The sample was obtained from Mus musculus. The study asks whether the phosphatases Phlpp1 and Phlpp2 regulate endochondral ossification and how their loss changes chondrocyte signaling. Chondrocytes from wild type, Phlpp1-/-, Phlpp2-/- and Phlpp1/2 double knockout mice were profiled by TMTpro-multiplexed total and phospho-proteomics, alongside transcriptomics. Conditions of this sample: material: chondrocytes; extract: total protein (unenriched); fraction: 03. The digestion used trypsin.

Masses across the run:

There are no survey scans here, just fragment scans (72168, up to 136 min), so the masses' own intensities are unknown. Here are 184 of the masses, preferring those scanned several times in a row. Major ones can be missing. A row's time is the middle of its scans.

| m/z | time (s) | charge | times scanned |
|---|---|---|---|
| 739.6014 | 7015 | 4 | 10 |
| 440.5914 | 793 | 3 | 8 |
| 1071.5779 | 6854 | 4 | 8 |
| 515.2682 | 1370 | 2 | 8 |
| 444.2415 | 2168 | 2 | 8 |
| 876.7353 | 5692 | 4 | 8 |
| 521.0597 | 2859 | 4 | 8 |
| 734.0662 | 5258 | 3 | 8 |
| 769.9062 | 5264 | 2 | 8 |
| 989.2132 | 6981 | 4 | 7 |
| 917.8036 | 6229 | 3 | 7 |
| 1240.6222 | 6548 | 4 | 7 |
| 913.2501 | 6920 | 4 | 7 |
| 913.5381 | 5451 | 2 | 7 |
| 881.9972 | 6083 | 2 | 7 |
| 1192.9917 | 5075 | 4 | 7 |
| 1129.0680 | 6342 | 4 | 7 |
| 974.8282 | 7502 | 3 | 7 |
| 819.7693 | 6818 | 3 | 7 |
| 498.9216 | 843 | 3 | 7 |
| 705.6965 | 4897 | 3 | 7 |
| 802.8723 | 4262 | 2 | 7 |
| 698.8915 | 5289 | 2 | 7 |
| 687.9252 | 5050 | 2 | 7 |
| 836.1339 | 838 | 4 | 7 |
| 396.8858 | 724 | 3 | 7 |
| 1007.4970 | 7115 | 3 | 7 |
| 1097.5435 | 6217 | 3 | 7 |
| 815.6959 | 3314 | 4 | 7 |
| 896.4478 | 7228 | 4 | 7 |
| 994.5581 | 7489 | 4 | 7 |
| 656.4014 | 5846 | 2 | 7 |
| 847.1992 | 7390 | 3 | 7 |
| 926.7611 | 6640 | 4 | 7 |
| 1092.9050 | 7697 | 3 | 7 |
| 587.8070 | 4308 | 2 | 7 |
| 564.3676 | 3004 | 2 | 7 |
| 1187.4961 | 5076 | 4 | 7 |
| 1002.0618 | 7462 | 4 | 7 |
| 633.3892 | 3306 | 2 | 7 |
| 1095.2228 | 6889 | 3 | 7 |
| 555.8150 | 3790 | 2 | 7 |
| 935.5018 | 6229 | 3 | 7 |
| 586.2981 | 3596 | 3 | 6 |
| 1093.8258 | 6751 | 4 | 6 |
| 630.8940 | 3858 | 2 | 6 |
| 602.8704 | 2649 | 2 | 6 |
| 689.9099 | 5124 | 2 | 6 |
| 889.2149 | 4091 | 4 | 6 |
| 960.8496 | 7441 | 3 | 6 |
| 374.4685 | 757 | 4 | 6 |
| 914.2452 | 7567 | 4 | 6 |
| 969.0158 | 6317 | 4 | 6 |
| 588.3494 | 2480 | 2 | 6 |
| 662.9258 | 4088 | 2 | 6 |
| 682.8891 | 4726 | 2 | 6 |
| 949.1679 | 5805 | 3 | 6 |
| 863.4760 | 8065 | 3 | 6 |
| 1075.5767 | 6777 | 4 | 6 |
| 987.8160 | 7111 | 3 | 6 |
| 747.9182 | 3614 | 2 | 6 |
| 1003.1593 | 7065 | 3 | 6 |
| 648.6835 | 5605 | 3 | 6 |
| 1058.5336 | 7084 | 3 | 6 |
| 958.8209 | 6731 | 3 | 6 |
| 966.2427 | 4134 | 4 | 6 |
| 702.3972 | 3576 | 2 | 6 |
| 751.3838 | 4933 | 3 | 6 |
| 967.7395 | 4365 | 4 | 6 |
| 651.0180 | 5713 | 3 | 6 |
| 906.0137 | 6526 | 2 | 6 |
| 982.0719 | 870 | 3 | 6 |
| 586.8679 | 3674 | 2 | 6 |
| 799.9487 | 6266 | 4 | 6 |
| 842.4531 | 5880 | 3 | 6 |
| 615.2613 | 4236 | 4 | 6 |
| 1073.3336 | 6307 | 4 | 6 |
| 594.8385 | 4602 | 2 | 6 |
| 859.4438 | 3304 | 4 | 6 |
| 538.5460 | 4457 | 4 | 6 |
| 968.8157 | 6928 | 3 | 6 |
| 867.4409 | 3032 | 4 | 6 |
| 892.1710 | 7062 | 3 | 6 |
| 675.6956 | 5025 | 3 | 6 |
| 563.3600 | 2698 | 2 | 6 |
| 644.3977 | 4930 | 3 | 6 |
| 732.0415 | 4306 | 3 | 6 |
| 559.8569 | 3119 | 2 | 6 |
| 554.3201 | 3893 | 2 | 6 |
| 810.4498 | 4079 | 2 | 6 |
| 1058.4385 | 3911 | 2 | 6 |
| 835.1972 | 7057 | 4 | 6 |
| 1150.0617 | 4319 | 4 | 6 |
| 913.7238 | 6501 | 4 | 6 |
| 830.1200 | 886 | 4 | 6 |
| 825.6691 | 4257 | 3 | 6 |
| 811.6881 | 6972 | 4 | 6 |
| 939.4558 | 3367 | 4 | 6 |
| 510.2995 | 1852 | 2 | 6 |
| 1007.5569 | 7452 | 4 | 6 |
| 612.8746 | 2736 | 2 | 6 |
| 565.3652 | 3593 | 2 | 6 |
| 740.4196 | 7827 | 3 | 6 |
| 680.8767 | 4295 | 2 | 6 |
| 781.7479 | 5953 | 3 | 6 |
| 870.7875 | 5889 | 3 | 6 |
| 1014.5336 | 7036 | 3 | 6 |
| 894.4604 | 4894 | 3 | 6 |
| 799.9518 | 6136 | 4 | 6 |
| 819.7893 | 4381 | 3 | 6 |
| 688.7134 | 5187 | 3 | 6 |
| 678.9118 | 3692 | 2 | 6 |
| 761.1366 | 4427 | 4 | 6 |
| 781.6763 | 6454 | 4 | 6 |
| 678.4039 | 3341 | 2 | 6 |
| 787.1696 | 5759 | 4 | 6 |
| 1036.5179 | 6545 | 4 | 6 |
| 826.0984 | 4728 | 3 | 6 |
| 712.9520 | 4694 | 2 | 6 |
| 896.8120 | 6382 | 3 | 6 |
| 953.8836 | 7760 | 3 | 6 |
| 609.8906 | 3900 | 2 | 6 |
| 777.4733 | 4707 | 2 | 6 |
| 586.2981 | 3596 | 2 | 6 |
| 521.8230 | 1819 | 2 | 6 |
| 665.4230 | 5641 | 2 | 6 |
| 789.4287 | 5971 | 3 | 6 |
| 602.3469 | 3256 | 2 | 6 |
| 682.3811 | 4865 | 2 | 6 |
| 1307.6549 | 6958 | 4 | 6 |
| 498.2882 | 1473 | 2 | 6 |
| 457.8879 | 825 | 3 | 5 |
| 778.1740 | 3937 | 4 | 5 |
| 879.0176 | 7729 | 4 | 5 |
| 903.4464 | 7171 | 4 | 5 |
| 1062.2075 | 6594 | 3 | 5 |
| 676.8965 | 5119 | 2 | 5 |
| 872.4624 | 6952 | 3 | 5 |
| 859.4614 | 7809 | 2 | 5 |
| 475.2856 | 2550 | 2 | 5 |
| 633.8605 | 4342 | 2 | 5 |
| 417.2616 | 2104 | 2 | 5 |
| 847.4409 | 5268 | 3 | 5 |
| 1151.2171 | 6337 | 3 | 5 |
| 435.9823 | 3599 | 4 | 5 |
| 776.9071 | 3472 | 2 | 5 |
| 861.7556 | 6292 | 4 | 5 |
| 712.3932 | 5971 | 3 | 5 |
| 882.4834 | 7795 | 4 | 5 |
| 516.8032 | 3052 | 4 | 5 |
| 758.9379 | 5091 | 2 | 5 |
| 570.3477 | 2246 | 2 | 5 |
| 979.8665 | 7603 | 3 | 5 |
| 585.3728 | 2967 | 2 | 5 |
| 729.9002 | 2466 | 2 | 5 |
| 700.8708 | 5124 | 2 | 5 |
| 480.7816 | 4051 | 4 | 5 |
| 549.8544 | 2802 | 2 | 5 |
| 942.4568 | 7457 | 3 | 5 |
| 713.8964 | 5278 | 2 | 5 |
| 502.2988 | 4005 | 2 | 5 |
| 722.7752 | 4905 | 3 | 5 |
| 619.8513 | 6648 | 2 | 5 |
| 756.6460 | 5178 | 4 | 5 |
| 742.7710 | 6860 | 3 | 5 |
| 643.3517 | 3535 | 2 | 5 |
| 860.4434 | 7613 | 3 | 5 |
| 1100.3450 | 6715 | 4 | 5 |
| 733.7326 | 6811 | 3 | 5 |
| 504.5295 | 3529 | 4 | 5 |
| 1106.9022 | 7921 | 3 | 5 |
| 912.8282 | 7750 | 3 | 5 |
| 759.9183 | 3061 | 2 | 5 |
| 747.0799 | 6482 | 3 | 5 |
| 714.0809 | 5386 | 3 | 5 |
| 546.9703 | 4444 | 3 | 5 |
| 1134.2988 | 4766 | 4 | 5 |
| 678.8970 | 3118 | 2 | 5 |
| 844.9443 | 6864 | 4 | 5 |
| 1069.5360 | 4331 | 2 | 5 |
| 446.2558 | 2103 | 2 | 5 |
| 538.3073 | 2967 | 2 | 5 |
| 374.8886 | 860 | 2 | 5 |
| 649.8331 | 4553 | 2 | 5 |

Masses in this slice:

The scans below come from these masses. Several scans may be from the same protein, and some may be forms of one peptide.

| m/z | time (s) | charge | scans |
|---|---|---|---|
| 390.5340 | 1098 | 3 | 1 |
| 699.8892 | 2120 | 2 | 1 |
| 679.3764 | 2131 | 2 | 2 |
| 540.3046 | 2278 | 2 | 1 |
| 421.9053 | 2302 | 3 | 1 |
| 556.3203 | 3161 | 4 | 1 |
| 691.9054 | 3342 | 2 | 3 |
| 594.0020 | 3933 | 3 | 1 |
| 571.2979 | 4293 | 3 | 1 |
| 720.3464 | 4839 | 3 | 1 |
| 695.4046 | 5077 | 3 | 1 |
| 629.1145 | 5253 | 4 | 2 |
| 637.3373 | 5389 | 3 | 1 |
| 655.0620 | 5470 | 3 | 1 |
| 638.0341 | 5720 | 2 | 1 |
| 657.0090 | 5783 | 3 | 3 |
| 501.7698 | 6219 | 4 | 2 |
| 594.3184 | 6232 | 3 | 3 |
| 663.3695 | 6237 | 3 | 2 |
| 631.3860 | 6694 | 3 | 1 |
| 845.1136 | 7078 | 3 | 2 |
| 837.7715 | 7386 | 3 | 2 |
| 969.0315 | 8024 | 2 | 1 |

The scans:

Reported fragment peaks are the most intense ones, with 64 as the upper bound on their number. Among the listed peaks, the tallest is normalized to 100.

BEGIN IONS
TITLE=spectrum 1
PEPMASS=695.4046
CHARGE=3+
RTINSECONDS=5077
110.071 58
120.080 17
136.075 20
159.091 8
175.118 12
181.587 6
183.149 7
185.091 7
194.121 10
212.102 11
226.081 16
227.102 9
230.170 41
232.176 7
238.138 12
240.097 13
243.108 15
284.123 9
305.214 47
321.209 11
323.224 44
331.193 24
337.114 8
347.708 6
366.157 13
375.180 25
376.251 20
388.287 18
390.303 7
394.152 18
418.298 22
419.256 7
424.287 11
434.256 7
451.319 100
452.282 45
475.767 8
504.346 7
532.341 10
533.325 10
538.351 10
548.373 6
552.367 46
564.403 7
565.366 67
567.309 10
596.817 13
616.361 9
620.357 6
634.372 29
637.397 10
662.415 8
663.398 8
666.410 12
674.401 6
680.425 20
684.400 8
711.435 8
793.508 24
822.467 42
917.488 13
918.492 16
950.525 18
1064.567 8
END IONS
Peak annotations: y1 +K[+304.2071] (451.319); y2 +T (552.367); y3 +Q (680.425); y4 +L (793.508); b1 +[+304.2071]-F (452.282); b2 +L (565.366); b4 +EQ (822.467); b5 +Q (950.525); b6 +N (1064.567); y3-H2O (662.415); y3-NH3 (663.398); a1 (424.287); a3 (666.410); immonium F (120.080); cleaved tag (305.214)
Likeliest peptide: [+304.2071]-FLEQQNQVLQTK[+304.2071] (0.99)

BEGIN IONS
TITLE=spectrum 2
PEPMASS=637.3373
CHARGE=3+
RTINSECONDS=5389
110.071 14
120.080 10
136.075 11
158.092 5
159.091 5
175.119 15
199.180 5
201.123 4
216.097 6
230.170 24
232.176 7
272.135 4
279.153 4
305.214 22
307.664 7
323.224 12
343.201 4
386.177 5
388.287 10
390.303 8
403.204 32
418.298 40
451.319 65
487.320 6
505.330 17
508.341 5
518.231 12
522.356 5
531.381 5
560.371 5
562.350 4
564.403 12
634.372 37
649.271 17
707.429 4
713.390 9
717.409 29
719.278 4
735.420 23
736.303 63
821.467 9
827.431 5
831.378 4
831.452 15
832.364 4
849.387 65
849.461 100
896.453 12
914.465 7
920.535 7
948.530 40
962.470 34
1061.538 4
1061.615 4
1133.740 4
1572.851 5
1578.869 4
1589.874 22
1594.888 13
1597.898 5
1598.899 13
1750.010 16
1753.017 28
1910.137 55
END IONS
Peak annotations: y1 +R (175.119); y3 +NN (403.204); y4 +D (518.231); y5 +M (649.271); y6 +S (736.303); y7 +L (849.387); y8 +I (962.470); y9 +V (1061.538); b1 +[+304.2071]-I (418.298); b2 +S (505.330); b3 +E (634.372); b4 +T (735.420); b5 +N (849.461); b6 +V (948.530); b7 +I (1061.615); y1-NH3 (158.092); y2-NH3 (272.135); y3-NH3 (386.177); y6-NH3 (719.278); y7-H2O (831.378); y7-NH3 (832.364); b2-H2O (487.320); b4-H2O (717.409); b5-H2O (831.452); a1 (390.303); a4 (707.429); a5 (821.467); a6 (920.535); internal LS (201.123); internal TN (216.097); cleaved tag (305.214)
Likeliest peptide: [+304.2071]-ISETNVILSMDNNR (0.99)

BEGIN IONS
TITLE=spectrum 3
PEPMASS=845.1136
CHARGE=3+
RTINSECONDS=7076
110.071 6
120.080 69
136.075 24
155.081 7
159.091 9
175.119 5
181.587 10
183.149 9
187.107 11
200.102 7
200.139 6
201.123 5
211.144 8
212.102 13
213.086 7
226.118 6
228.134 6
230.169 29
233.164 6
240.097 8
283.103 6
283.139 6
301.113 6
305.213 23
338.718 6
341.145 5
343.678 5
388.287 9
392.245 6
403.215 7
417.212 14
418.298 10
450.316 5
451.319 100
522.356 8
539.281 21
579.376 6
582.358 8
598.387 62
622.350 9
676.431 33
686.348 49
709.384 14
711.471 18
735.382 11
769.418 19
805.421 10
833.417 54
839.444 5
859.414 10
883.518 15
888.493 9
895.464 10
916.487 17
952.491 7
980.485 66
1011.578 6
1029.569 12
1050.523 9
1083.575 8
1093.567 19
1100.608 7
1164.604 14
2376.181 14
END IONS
Peak annotations: y1 +K[+304.2071] (451.319); y2 +F (598.387); y3 +I (711.471); y5 +GD (883.518); y6 +Q (1011.578); b1 +[+304.2071]-S (392.245); b2 +M[+15.9949] (539.281); b3 +F (686.348); b4 +F (833.417); b5 +F (980.485); b6 +L (1093.567); b7 +A (1164.604); b3-CH4SO (622.350); b4-CH4SO (769.418); b5-CH4SO (916.487); b6-CH4SO (1029.569); b7-CH4SO (1100.608); a4 (805.421); a5 (952.491); precursor-NH3^3 (839.444); internal AQ (200.102); internal QGD (301.113); immonium F (120.080); cleaved tag (305.213)
Likeliest peptide: [+304.2071]-SM[+15.9949]FFFLAQTEQGDIFK[+304.2071] (0.99)

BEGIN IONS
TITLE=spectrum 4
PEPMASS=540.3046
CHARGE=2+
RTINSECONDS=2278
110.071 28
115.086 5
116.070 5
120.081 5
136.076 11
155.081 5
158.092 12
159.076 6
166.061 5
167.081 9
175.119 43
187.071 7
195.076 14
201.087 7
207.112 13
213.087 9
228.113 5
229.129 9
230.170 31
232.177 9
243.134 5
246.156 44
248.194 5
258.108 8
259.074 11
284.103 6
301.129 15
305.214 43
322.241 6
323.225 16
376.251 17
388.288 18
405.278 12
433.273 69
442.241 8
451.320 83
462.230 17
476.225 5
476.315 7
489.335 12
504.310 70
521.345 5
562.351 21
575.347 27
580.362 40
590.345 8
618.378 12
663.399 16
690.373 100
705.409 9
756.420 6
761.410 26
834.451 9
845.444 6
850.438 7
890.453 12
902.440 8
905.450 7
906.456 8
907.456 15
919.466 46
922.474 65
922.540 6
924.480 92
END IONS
Peak annotations: y1 +R (175.119); y2 +A (246.156); y4 +SE (462.230); b1 +[+304.2071]-A (376.251); b2 +L (489.335); b3 +E (618.378); b4 +S (705.409); b5 +E (834.451); y1-NH3 (158.092); y2-NH3 (229.129); cleaved tag (305.214)
Likeliest peptide: [+304.2071]-ALESEAR (0.90)
Further peaks fit a co-eluting peptide: [+304.2071]-QAADAEM[+15.9949]EK[+304.2071], charge 3, m/z 539.62; its peaks: y1 (451.320); b2 (504.310); b3 (575.347); y2 (580.362); b4 (690.373); b5 (761.410); b6 (890.453)

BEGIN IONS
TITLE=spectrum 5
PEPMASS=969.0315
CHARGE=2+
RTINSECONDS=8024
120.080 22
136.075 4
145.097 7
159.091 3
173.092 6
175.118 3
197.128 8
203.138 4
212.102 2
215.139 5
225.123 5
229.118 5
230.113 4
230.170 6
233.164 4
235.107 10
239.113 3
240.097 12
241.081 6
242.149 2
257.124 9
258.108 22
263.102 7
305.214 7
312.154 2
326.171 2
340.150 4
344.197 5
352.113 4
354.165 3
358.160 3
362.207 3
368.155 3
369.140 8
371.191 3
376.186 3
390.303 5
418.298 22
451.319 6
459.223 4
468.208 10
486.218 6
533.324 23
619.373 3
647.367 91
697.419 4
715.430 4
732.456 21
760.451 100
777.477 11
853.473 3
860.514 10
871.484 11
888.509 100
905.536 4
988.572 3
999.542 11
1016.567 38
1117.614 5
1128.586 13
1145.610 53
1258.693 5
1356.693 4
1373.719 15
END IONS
Peak annotations: y2 +AL (203.138); b1 +[+304.2071]-L (418.298); b2 +D (533.324); b3 +N (647.367); b4 +L (760.451); b5 +Q (888.509); b6 +Q (1016.567); b7 +E (1145.610); b8 +I (1258.693); b9 +D (1373.719); b5-NH3 (871.484); b6-NH3 (999.542); b7-NH3 (1128.586); b9-NH3 (1356.693); a1 (390.303); a3 (619.373); a4 (732.456); a5 (860.514); a6 (988.572); a7 (1117.614); internal TA-CO (145.097); internal TA (173.092); internal LT-H2O (197.128); internal LT (215.139); internal ID (229.118); internal QE-CO (230.113); internal DF-CO (235.107); internal QE-H2O (240.097); internal LQ (242.149); internal QQ (257.124); internal QE (258.108); internal DF (263.102); internal EID-H2O (340.150); internal FLT-H2O (344.197); internal EID (358.160); internal FLT (362.207); internal QEI (371.191); internal IDF (376.186); internal QEID (486.218); immonium F (120.080); cleaved tag (305.214)
Likeliest peptide: [+304.2071]-LDNLQQEIDFLTAL (0.99)

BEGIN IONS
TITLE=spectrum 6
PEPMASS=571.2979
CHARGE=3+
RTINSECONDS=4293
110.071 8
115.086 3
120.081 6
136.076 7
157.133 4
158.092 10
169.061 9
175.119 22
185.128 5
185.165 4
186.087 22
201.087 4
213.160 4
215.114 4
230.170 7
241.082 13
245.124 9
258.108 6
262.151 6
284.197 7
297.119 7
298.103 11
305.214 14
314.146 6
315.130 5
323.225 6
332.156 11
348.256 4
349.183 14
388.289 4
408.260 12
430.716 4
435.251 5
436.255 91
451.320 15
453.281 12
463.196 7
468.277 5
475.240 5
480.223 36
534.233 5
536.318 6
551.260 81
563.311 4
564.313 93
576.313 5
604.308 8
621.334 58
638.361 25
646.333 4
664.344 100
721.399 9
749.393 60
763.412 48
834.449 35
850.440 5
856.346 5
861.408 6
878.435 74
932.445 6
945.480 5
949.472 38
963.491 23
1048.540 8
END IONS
Peak annotations: y1 +R (175.119); y2 +S (262.151); y3 +S (349.183); y4 +M (480.223); y5 +A (551.260); y6 +L (664.344); y7 +V (763.412); y8 +A (834.449); y9 +E (963.491); b1 +[+304.2071]-M (436.255); b2 +Q (564.313); b3 +G (621.334); b4 +Q (749.393); b5 +E (878.435); b6 +A (949.472); b7 +V (1048.540); y1-NH3 (158.092); y2-NH3 (245.124); y3-NH3 (332.156); y4-NH3 (463.196); y5-NH3 (534.233); y6-H2O (646.333); y9-H2O (945.480); b3-NH3 (604.308); b5-NH3 (861.408); b6-NH3 (932.445); a1 (408.260); a2 (536.318); a4 (721.399); a5 (850.440); internal LA-CO (157.133); internal LA (185.128); internal VL-CO (185.165); internal QG (186.087); internal EA (201.087); internal VL (213.160); internal QE (258.108); internal AVL (284.197); internal GQE-H2O (297.119); internal QGQ (314.146); internal GQE (315.130); cleaved tag (305.214)
Likeliest peptide: [+304.2071]-MQGQEAVLAMSSR (0.99)

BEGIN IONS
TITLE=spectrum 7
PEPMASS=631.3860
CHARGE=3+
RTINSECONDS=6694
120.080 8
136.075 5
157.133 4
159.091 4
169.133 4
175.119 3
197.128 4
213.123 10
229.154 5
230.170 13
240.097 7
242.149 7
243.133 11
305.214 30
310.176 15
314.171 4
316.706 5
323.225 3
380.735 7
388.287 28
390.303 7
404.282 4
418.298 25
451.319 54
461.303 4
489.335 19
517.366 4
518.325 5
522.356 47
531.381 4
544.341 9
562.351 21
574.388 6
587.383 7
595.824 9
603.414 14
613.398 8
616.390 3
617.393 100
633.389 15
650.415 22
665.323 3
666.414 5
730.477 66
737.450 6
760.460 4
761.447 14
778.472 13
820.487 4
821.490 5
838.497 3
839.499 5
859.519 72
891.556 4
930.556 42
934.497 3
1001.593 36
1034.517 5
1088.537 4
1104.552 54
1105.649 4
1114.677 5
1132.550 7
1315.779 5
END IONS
Peak annotations: y1 +K[+304.2071] (451.319); y2 +A (522.356); y3 +Q (650.415); y4 +Q (778.472); y5 +L (891.556); b1 +[+304.2071]-L (418.298); b2 +A (489.335); b3 +Q (617.393); b4 +L (730.477); b5 +E (859.519); b6 +A (930.556); b7 +A (1001.593); b8 +L (1114.677); y3-NH3 (633.389); y4-H2O (760.460); y4-NH3 (761.447); a1 (390.303); internal QL (242.149); internal LE (243.133); internal LEA (314.171); cleaved tag (305.214)
Likeliest peptide: [+304.2071]-LAQLEAALQQAK[+304.2071] (0.99)

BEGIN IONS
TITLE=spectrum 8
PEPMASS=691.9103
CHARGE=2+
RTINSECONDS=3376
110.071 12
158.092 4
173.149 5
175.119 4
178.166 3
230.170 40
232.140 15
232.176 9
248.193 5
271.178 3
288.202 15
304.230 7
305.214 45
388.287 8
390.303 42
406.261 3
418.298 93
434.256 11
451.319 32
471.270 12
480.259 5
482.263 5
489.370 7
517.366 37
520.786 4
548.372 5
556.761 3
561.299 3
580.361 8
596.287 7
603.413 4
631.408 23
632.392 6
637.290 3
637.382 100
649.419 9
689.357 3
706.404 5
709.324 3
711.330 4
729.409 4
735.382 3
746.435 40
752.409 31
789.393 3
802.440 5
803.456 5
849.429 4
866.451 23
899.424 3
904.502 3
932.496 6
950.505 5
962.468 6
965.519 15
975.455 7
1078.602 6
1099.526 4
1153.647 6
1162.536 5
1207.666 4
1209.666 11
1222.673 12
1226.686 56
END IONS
Peak annotations: y1 +K[+304.2071] (451.319); y2 +E (580.361); y3 +G (637.382); y4 +N[+0.9840] (752.409); y5 +N (866.451); y6 +V (965.519); b1 +[+304.2071]-L (418.298); b2 +V (517.366); b3 +N (631.408); b4 +N[+0.9840] (746.435); b5 +G (803.456); b6 +E (932.496); y4-NH3 (735.382); y5-NH3 (849.429); b4-NH3 (729.409); a1 (390.303); a2 (489.370); a3 (603.413); a6 (904.502); cleaved tag (305.214)
Likeliest peptide: [+304.2071]-LVNN[+0.9840]GEK[+304.2071] (0.99)

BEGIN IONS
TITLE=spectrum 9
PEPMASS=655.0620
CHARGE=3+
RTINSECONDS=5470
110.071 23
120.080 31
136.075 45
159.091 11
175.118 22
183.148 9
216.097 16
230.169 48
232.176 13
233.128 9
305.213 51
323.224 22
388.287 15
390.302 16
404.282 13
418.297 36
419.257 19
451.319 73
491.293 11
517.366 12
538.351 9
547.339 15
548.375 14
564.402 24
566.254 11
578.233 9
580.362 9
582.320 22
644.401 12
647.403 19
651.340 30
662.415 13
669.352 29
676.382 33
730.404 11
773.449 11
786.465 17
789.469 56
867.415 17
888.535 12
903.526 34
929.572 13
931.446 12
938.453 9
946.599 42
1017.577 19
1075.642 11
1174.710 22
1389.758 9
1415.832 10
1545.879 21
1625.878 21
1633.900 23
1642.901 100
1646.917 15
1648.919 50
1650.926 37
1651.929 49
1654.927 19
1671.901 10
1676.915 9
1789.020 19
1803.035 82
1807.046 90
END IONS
Peak annotations: y1 +K[+304.2071] (451.319); y2 +E (580.362); y5 +PLR (946.599); y6 +E (1075.642); y7 +V (1174.710); y8^2 +I (644.401); y10 +EE (1545.879); y10^2 (773.449); b1 +[+304.2071]-I (418.297); b2 +E (547.339); b3 +E (676.382); b4 +I (789.469); b5 +V (888.535); b6 +E (1017.577); y5-NH3 (929.572); a1 (390.302); cleaved tag (305.213)
Likeliest peptide: [+304.2071]-IEEIVEPLREK[+304.2071] (0.99)

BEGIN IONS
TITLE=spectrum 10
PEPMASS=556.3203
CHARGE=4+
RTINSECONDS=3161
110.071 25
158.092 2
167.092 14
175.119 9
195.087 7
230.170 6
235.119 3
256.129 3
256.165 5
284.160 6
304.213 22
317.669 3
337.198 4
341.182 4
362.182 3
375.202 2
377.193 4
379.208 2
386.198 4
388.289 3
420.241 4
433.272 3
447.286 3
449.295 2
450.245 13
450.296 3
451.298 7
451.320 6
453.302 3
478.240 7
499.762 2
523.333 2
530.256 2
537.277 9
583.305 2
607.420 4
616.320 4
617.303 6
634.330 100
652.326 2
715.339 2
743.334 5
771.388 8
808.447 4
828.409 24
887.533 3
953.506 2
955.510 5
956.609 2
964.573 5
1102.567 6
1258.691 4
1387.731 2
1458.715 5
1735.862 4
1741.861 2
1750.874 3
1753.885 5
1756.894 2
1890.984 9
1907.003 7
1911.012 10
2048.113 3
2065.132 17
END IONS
Peak annotations: y1 +R (175.119); y2 +K[+304.2071] (607.420); y2^2 (304.213); y5 +EIN[+0.9840] (964.573); b5 (1258.691); b6 +E (1387.731); y1-NH3 (158.092)
Likeliest peptide: [+304.2071]-NK[+304.2071]YEDEIN[+0.9840]K[+304.2071]R (0.55); something else (0.45)

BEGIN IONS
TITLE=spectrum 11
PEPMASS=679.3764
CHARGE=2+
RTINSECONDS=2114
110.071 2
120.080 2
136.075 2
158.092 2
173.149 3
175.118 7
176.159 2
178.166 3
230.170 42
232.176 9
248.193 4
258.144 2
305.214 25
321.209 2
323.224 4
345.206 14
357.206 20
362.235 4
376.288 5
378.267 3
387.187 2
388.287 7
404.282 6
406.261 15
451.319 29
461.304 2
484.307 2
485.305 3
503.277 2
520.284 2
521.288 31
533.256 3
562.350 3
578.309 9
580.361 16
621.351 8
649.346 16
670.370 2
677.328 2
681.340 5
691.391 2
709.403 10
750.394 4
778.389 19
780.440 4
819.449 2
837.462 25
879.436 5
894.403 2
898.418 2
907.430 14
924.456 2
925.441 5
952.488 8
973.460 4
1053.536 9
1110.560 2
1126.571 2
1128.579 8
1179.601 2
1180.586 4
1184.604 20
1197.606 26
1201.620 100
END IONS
Peak annotations: y1 +K[+304.2071] (451.319); y2 +E (580.361); y3 +E (709.403); y4 +A (780.440); y5 +G (837.462); y6 +D (952.488); b1 +[+304.2071]-T (406.261); b2 +D (521.288); b3 +G (578.309); b4 +A (649.346); b5 +E (778.389); b6 +E (907.430); y2-H2O (562.350); y3-H2O (691.391); y5-H2O (819.449); b2-H2O (503.277); a1 (378.267); a4 (621.351); a5 (750.394); a6 (879.436); precursor-H2O^2 (670.370); cleaved tag (305.214)
Likeliest peptide: [+304.2071]-TDGAEEK[+304.2071] (0.99)

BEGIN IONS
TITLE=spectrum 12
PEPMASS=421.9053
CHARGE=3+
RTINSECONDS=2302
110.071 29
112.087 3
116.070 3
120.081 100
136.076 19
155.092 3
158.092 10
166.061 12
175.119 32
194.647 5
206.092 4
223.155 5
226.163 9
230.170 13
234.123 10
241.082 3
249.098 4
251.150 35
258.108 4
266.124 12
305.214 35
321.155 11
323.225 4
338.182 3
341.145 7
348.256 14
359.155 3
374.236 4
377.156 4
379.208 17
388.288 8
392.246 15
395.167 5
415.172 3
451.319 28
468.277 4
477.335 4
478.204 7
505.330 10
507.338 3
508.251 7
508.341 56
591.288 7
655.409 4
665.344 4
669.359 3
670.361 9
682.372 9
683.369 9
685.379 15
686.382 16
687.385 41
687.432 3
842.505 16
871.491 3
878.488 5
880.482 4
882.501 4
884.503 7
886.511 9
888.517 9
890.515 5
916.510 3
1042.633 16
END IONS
Peak annotations: y1 +K[+304.2071] (451.319); y1^2 (226.163); y2 +G (508.341); y3 +F (655.409); b2 +IH (251.150); b3 +Q (379.208); b4 +E (508.251); b5-H2O (591.288); a2 (223.155); internal QET-H2O (341.145); internal QET (359.155); internal HQE-H2O (377.156); internal HQE (395.167); immonium H (110.071); immonium F (120.081); cleaved tag (305.214)
Likeliest peptide: IHQETFGK[+304.2071] (0.99)

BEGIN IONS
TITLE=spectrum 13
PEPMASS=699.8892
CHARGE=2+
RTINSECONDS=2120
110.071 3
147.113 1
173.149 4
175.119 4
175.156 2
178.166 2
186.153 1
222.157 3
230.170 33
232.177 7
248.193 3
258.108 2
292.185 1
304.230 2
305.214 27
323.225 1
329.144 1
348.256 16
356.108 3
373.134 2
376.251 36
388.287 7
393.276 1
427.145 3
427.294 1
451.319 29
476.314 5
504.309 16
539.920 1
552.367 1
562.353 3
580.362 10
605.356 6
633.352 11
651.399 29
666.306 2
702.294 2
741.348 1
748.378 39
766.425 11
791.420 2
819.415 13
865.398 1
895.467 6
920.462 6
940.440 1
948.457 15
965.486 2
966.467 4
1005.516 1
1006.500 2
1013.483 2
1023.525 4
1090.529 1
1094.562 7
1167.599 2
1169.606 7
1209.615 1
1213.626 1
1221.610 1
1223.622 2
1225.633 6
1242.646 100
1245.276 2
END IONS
Peak annotations: y1 +K[+304.2071] (451.319); y2 +E (580.362); y3 +A (651.399); y4 +D (766.425); y5 +E (895.467); y6 +Q (1023.525); b1 +[+304.2071]-A (376.251); b2 +Q (504.309); b3 +E (633.352); b4 +D (748.378); b5 +A (819.415); b6 +E (948.457); y2-H2O (562.353); y6-H2O (1005.516); y6-NH3 (1006.500); a1 (348.256); a2 (476.314); a3 (605.356); a5 (791.420); a6 (920.462); internal QE (258.108); internal QED (373.134); cleaved tag (305.214)
Likeliest peptide: [+304.2071]-AQEDAEK[+304.2071] (0.99)

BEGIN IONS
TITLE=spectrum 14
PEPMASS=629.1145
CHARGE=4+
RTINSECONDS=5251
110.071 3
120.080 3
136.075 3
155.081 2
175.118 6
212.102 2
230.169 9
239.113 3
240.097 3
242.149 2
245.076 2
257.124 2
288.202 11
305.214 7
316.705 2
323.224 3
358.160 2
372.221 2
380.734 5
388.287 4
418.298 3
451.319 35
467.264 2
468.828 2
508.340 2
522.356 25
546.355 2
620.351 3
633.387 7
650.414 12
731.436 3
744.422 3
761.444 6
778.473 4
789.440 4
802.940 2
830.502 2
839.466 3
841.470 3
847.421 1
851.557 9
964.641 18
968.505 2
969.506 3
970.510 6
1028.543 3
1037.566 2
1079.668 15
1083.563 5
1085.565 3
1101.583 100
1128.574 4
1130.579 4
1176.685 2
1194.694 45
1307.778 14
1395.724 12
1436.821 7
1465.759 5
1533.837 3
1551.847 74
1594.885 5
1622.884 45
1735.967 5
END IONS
Peak annotations: y1 +K[+304.2071] (451.319); y2 +A (522.356); y3 +Q (650.414); y4 +Q (778.473); b2 +[+304.2071]-NK[+304.2071] (851.557); b3 +L (964.641); b4 +N[+0.9840] (1079.668); b5 +D (1194.694); b6 +L (1307.778); b7 +E (1436.821); b8 +D (1551.847); b9 +A (1622.884); b10 +L (1735.967); y3-NH3 (633.387); y4-NH3 (761.444); b5-H2O (1176.685); b8-H2O (1533.837); b9-H2O^2 (802.940); a9 (1594.885); internal LQ (242.149); internal ED (245.076); internal QQ (257.124); internal DLE (358.160); cleaved tag (305.214)
Likeliest peptide: [+304.2071]-NK[+304.2071]LN[+0.9840]DLEDALQQAK[+304.2071] (0.99)

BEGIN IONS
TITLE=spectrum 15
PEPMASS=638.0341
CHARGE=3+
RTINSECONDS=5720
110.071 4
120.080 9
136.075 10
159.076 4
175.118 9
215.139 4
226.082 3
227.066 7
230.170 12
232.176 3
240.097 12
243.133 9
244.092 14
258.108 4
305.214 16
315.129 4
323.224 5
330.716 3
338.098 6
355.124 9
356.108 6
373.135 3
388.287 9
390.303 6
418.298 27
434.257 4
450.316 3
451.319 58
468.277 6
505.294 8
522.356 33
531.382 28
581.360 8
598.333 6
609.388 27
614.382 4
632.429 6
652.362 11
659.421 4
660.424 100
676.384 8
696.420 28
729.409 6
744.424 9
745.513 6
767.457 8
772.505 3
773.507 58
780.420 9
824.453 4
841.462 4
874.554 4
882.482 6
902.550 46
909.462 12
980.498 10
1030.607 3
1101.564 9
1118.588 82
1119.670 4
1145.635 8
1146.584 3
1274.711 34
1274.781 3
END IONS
Peak annotations: y1 +K[+304.2071] (451.319); y2 +A (522.356); y3 +S (609.388); y4 +S (696.420); y5 +A (767.457); y6 +D (882.482); b1 +[+304.2071]-L (418.298); b2 +L (531.382); b3 +E (660.424); b4 +L (773.507); b5 +E (902.550); b6 +Q (1030.607); b7 +D (1145.635); a1 (390.303); a3 (632.429); a4 (745.513); a5 (874.554); internal AS (159.076); internal LE-CO (215.139); internal EQ-H2O (240.097); internal LE (243.133); internal QD (244.092); internal EQ (258.108); internal QDA (315.129); internal EQD-H2O (355.124); internal EQD (373.135); cleaved tag (305.214)
Likeliest peptide: [+304.2071]-LLELEQDASSAK[+304.2071] (0.99)

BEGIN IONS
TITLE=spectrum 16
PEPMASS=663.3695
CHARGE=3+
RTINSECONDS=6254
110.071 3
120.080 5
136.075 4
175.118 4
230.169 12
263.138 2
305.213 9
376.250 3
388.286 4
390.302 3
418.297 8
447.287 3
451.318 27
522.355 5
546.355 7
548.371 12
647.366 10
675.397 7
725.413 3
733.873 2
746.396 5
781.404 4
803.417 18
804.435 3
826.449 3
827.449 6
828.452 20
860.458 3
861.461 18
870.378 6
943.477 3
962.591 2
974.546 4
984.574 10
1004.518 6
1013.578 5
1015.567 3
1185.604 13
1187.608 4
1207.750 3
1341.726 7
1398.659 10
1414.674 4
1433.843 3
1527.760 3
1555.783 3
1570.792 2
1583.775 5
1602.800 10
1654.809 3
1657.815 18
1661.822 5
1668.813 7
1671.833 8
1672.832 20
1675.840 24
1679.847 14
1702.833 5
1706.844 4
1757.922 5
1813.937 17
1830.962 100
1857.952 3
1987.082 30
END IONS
Peak annotations: y1 +K[+304.2071] (451.318); y2 +A (522.355); y6 (962.591); y9 +LED[+21.9819] (1341.726); y11 +ND (1570.792); b1 +[+304.2071]-L (418.297); b3 +ND (647.366); a1 (390.302); cleaved tag (305.213)
Likeliest peptide: [+304.2071]-LNDLEDALQQAK[+304.2071], carrying a sodium ion in place of a proton (+21.982 Da) at an undetermined site (0.40); something else (0.60)

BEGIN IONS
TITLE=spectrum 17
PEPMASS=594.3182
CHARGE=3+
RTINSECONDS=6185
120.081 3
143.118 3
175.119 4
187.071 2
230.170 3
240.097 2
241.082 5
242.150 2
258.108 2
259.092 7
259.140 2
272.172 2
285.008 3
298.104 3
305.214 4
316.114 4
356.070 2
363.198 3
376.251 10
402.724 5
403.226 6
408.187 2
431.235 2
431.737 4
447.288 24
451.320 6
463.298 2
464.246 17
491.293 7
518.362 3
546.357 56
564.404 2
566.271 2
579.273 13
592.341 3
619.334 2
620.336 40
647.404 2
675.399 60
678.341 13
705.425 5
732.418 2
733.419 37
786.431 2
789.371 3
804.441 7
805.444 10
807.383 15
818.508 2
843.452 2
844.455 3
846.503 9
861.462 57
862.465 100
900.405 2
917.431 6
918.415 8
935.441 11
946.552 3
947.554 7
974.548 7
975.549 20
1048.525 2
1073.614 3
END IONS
Peak annotations: y1 +R (175.119); y3 +ST (363.198); y4 +T (464.246); y5 +D (579.273); y6 +V (678.341); y7 +Q[+0.9840] (807.383); y8 +Q (935.441); y9 +L (1048.525); b1 +[+304.2071]-W (491.293); b2 +E (620.336); b3 +L (733.419); b4 +L (846.503); y2-NH3 (259.140); y7-H2O (789.371); y8-H2O (917.431); y8-NH3 (918.415); a1 (463.298); a2 (592.341); a3 (705.425); a4 (818.508); cleaved tag (305.214)
Likeliest peptide: [+304.2071]-WELLQQ[+0.9840]VDTSTR (0.90); [+304.2071]-WELLQ[+0.9840]QVDTSTR (0.05)

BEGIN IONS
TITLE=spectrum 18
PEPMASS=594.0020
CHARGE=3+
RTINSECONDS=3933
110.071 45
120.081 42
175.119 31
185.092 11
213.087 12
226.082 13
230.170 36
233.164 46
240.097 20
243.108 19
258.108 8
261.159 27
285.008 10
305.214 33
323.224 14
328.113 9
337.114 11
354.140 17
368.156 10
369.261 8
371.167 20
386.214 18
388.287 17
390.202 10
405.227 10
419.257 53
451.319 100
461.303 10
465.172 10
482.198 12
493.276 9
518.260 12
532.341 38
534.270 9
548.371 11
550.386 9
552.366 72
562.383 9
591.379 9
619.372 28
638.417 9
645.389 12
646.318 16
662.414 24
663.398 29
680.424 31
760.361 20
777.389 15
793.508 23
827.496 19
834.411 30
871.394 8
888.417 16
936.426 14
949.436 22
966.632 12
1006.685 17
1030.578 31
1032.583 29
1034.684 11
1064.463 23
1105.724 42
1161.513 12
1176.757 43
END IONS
Against scan 1, this peptide measures about 304.21 Da lighter. The peaks in common include that scan's y1, y2, y3 and y4. Moved by the same mass: that scan's b2 to 261.159, b4 to 518.260, b5 to 646.318, b6 to 760.361.
Peak annotations: y1 +K[+304.2071] (451.319); y2 +T (552.366); y3 +Q (680.424); y4 +L (793.508); b2 +FL (261.159); b3 +E (390.202); b4 +Q (518.260); b5 +Q (646.318); b6 +N (760.361); b7 +Q (888.417); y3-H2O (662.414); y3-NH3 (663.398); b7-NH3 (871.394); a2 (233.164); internal QQN (371.167); immonium F (120.081); cleaved tag (305.214)
Likeliest peptide: FLEQQNQVLQTK[+304.2071] (0.99)

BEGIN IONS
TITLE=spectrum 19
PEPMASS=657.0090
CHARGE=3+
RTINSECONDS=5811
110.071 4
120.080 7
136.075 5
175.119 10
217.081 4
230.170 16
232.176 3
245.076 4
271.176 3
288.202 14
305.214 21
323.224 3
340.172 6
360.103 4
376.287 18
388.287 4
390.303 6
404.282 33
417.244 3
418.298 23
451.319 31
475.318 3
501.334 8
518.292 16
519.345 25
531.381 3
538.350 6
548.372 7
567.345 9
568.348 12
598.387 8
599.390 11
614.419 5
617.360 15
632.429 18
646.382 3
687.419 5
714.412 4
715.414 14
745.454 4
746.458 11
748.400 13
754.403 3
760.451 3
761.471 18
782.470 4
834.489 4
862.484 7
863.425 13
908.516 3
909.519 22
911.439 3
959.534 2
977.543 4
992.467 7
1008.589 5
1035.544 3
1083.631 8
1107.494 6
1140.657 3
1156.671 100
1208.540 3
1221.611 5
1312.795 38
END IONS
Peak annotations: y1 +R (175.119); y2 +I (288.202); y3 +E (417.244); y4 +T (518.292); y5 +V (617.360); y6 +M (748.400); y7 +D (863.425); y8 +E (992.467); y9 +D (1107.494); y10 +T (1208.540); b1 +[+304.2071]-I (418.298); b2 +T (519.345); b3 +L (632.429); b4 +E (761.471); b6 +TD (977.543); b8 +ED (1221.611); y2-NH3 (271.176); b2-H2O (501.334); b3-H2O (614.419); b6-H2O (959.534); a1 (390.303); internal DED (360.103); cleaved tag (305.214)
Likeliest peptide: [+304.2071]-ITLETDEDMVTEIR (0.99)

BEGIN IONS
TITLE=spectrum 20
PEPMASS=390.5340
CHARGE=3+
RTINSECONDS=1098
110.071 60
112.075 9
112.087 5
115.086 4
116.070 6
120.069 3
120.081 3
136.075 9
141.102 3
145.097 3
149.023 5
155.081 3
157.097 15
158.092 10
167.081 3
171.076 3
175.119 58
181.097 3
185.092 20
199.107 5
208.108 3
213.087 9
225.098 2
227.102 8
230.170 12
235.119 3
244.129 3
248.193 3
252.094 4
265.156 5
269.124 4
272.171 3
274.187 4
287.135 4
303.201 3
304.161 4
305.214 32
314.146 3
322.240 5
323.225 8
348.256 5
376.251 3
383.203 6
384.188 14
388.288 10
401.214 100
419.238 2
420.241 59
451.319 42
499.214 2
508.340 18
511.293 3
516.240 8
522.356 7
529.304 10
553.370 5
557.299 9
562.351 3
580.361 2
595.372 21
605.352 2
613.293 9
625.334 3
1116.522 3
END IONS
Peak annotations: y1 +R (175.119); y2 +E (304.161); y3 +P (401.214); y4 +D (516.240); y5 +P (613.293); b1 +[+304.2071]-D (420.241); b2 +H (557.299); y1-NH3 (158.092); y2-NH3 (287.135); y3-H2O (383.203); y3-NH3 (384.188); y4-NH3 (499.214); a2 (529.304); internal PD-CO (185.092); internal PE-CO (199.107); internal PD (213.087); internal PE (227.102); internal HP (235.119); immonium H (110.071); immonium R-NH3 (112.087); cleaved tag (305.214)
Likeliest peptide: [+304.2071]-DHPDPER (0.99)

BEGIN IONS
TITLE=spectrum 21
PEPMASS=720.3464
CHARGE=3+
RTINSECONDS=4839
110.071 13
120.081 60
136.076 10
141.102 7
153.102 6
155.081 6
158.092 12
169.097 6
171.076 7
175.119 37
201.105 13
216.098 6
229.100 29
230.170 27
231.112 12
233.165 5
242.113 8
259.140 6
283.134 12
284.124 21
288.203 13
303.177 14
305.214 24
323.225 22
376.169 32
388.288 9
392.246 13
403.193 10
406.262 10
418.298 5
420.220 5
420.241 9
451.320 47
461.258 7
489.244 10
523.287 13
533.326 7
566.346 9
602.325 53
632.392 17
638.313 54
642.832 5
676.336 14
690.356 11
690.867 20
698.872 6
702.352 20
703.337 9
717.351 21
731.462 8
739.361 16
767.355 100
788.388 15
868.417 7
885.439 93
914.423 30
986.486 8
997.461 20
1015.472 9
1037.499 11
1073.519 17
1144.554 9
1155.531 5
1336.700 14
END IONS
Peak annotations: y1 +R (175.119); y3 +AG (303.177); y5 +GE (489.244); y6 +L (602.325); y7 +D (717.351); y8 +A (788.388); y9 +P (885.439); y10 +T (986.486); y11 +S (1073.519); y12 +A (1144.554); b1 +[+304.2071]-S (392.246); b2 +M (523.287); b3 +D (638.313); b4 +E (767.355); b5 +F (914.423); b6 +T (1015.472); y1-NH3 (158.092); y9-NH3 (868.417); b6-H2O (997.461); b8-H2O (1155.531); a4 (739.361); internal PA-CO (141.102); internal PA (169.097); internal PAD (284.124); immonium F (120.081); cleaved tag (305.214)
Likeliest peptide: [+304.2071]-SMDEFTASTPADLGEAGR (0.99)

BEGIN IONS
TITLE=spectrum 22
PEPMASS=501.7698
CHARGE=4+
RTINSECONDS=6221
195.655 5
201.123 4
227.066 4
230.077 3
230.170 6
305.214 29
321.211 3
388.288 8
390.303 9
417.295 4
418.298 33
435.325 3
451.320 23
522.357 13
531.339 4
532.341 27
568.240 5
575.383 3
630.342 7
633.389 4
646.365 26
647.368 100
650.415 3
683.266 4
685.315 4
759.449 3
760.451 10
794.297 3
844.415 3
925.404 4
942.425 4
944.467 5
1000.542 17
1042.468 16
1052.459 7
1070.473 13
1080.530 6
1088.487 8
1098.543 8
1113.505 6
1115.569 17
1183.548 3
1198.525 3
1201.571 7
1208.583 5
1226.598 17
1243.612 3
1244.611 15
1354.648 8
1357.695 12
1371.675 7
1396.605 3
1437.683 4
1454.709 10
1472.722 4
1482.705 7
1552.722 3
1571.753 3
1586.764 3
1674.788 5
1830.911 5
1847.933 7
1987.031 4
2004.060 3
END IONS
Relative to scan 14, the neutral mass is about 509.38 Da lighter. Recurring here: scan 14's y1, y2 and y3. Shifted by that mass: scan 14's b8 to 1042.468 (b6 here), b9 to 1113.505 (b7 here), b10 to 1226.598 (b8 here).
Peak annotations: y1 +K[+304.2071] (451.320); y2 +A (522.357); y3 +Q (650.415); y7 (1115.569); y8 +E (1244.611); y9 +L (1357.695); y10 +D (1472.722); y11 +N (1586.764); b1 +[+304.2071]-L (418.298); b2 +N (532.341); b3 +D (647.368); b4 +L (760.451); b6 +ED[+37.9469] (1042.468); b7 +A (1113.505); b8 +L (1226.598); b9 +Q (1354.648); b10 +Q (1482.705); y3-NH3 (633.389); y7-NH3 (1098.543); y10-H2O (1454.709); b3-NH3 (630.342); b8-H2O (1208.583); a1 (390.303); precursor (2004.060); internal ND (230.077); cleaved tag (305.214)
Likeliest peptide: [+304.2071]-LNDLEDALQQAK[+304.2071], carrying a calcium ion in place of two protons (+37.947 Da) at an undetermined site (0.90)

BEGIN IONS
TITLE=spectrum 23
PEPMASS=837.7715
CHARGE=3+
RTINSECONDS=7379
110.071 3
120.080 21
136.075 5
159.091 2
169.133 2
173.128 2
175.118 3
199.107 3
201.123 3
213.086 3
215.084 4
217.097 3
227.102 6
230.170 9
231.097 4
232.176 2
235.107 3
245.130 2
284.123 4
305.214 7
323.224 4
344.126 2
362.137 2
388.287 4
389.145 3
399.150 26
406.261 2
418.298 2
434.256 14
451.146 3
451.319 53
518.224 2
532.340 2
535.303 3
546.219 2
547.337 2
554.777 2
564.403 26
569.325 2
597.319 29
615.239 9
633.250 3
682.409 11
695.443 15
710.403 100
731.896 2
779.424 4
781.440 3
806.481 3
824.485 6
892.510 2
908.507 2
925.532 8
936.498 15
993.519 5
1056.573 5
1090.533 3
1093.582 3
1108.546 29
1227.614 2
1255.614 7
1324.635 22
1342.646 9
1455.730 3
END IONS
Peak annotations: y1 +K[+304.2071] (451.319); y2 +L (564.403); y3 +M (695.443); y4 +E (824.485); y5 +T (925.532); y6 +M (1056.573); b1 +[+304.2071]-E (434.256); b2 +Y (597.319); b3 +L (710.403); b5 +PE (936.498); b6 +G (993.519); b7 +D (1108.546); b8 +F (1255.614); b9 +S (1342.646); b10 +I (1455.730); y4-H2O (806.481); y5-NH3 (908.507); b7-H2O (1090.533); b9-H2O (1324.635); a1 (406.261); a2 (569.325); a3 (682.409); a8 (1227.614); internal SI-CO (173.128); internal PE-CO (199.107); internal SI (201.123); internal TE-H2O (213.086); internal FS-H2O (217.097); internal PE (227.102); internal TE (231.097); internal FS (235.107); internal IM (245.130); internal PEG (284.123); internal MTE-H2O (344.126); internal MTE (362.137); internal PEGD (399.150); internal PEGDF (546.219); internal PEGDFS (633.250); immonium F (120.080); immonium Y (136.075); cleaved tag (305.214)
Likeliest peptide: [+304.2071]-EYLPEGDFSIMTEMLK[+304.2071] (0.99)

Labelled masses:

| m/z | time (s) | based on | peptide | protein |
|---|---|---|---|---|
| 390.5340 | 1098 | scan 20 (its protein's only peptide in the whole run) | [+304.2071]-DHPDPER | Zfyve26 (rests on one peptide) |
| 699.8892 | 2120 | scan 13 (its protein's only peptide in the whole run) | [+304.2071]-AQEDAEK[+304.2071] | Rabep1 (or a close relative) (rests on one peptide) |
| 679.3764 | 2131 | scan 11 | [+304.2071]-TDGAEEK[+304.2071] | Wapl |
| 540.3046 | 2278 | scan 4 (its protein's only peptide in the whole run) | [+304.2071]-ALESEAR | Kdm5c (or a close relative) (rests on one peptide) |
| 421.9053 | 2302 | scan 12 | IHQETFGK[+304.2071] | Sf3b3 |
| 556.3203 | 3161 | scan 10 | [+304.2071]-NK[+304.2071]YEDEIN[+0.9840]K[+304.2071]R (uncertain) | KRT1 of Homo sapiens (or a close relative), a contaminant, if the peptide is right |
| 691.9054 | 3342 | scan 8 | [+304.2071]-LVNN[+0.9840]GEK[+304.2071] | Sf3b3 |
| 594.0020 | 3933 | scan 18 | FLEQQNQVLQTK[+304.2071] | KRT1 of Homo sapiens (or a close relative), a contaminant |
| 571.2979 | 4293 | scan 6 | [+304.2071]-MQGQEAVLAMSSR | Sf3b3 |
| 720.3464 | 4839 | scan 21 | [+304.2071]-SMDEFTASTPADLGEAGR | Wapl |
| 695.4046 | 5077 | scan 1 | [+304.2071]-FLEQQNQVLQTK[+304.2071] | KRT1 of Homo sapiens (or a close relative), a contaminant |
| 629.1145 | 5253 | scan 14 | [+304.2071]-NK[+304.2071]LN[+0.9840]DLEDALQQAK[+304.2071] | KRT1 of Homo sapiens (or a close relative), a contaminant |
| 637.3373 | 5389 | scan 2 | [+304.2071]-ISETNVILSMDNNR | KRT1 of Homo sapiens (or a close relative), a contaminant |
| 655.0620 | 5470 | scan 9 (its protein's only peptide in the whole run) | [+304.2071]-IEEIVEPLREK[+304.2071] | Uxs1 (rests on one peptide) |
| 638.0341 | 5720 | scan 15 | [+304.2071]-LLELEQDASSAK[+304.2071] | Wapl |
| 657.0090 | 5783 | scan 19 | [+304.2071]-ITLETDEDMVTEIR | Sf3b3 |
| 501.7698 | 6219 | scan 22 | [+304.2071]-LNDLEDALQQAK[+304.2071], carrying a calcium ion in place of two protons (+37.947 Da) at an undetermined site | KRT1 of Homo sapiens (or a close relative), a contaminant |
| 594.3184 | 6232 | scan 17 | [+304.2071]-WELLQQ[+0.9840]VDTSTR (site uncertain) | KRT1 of Homo sapiens (or a close relative), a contaminant |
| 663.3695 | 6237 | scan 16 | [+304.2071]-LNDLEDALQQAK[+304.2071] + a sodium ion in place of a proton (+21.982 Da) (site open) (only a guess) | KRT1 of Homo sapiens (or a close relative), a contaminant, if the peptide is right |
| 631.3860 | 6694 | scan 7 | [+304.2071]-LAQLEAALQQAK[+304.2071] | - |
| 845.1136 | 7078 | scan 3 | [+304.2071]-SM[+15.9949]FFFLAQTEQGDIFK[+304.2071] | Sf3b3 |
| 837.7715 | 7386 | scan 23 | [+304.2071]-EYLPEGDFSIMTEMLK[+304.2071] | Wapl |
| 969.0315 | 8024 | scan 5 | [+304.2071]-LDNLQQEIDFLTAL | KRT1 of Homo sapiens (or a close relative), a contaminant |

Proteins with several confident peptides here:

- Scans 1, 2, 5, 14, 17, 18 and 22: 6 peptides of Keratin, type II cytoskeletal 1 (KRT1, P04264, Homo sapiens), a common contaminant. These scans cover residues 200-223, 305-318, 330-343 and 442-455 of its 644 residues. 1 of the peptides could also come from a close relative. Scans 10 and 16 may belong here too.
- Scans 3, 6, 8, 12 and 19: 5 peptides of Splicing factor 3B subunit 3 (Sf3b3, Q921M3). These scans cover residues 102-109, 297-326, 706-718 and 930-936 of its 1217 residues.
- Scans 11, 15, 21 and 23: 4 peptides of Wings apart-like protein homolog (Wapl, Q65Z40). These scans cover residues 388-405, 756-767, 1097-1103 and 1155-1170 of its 1200 residues.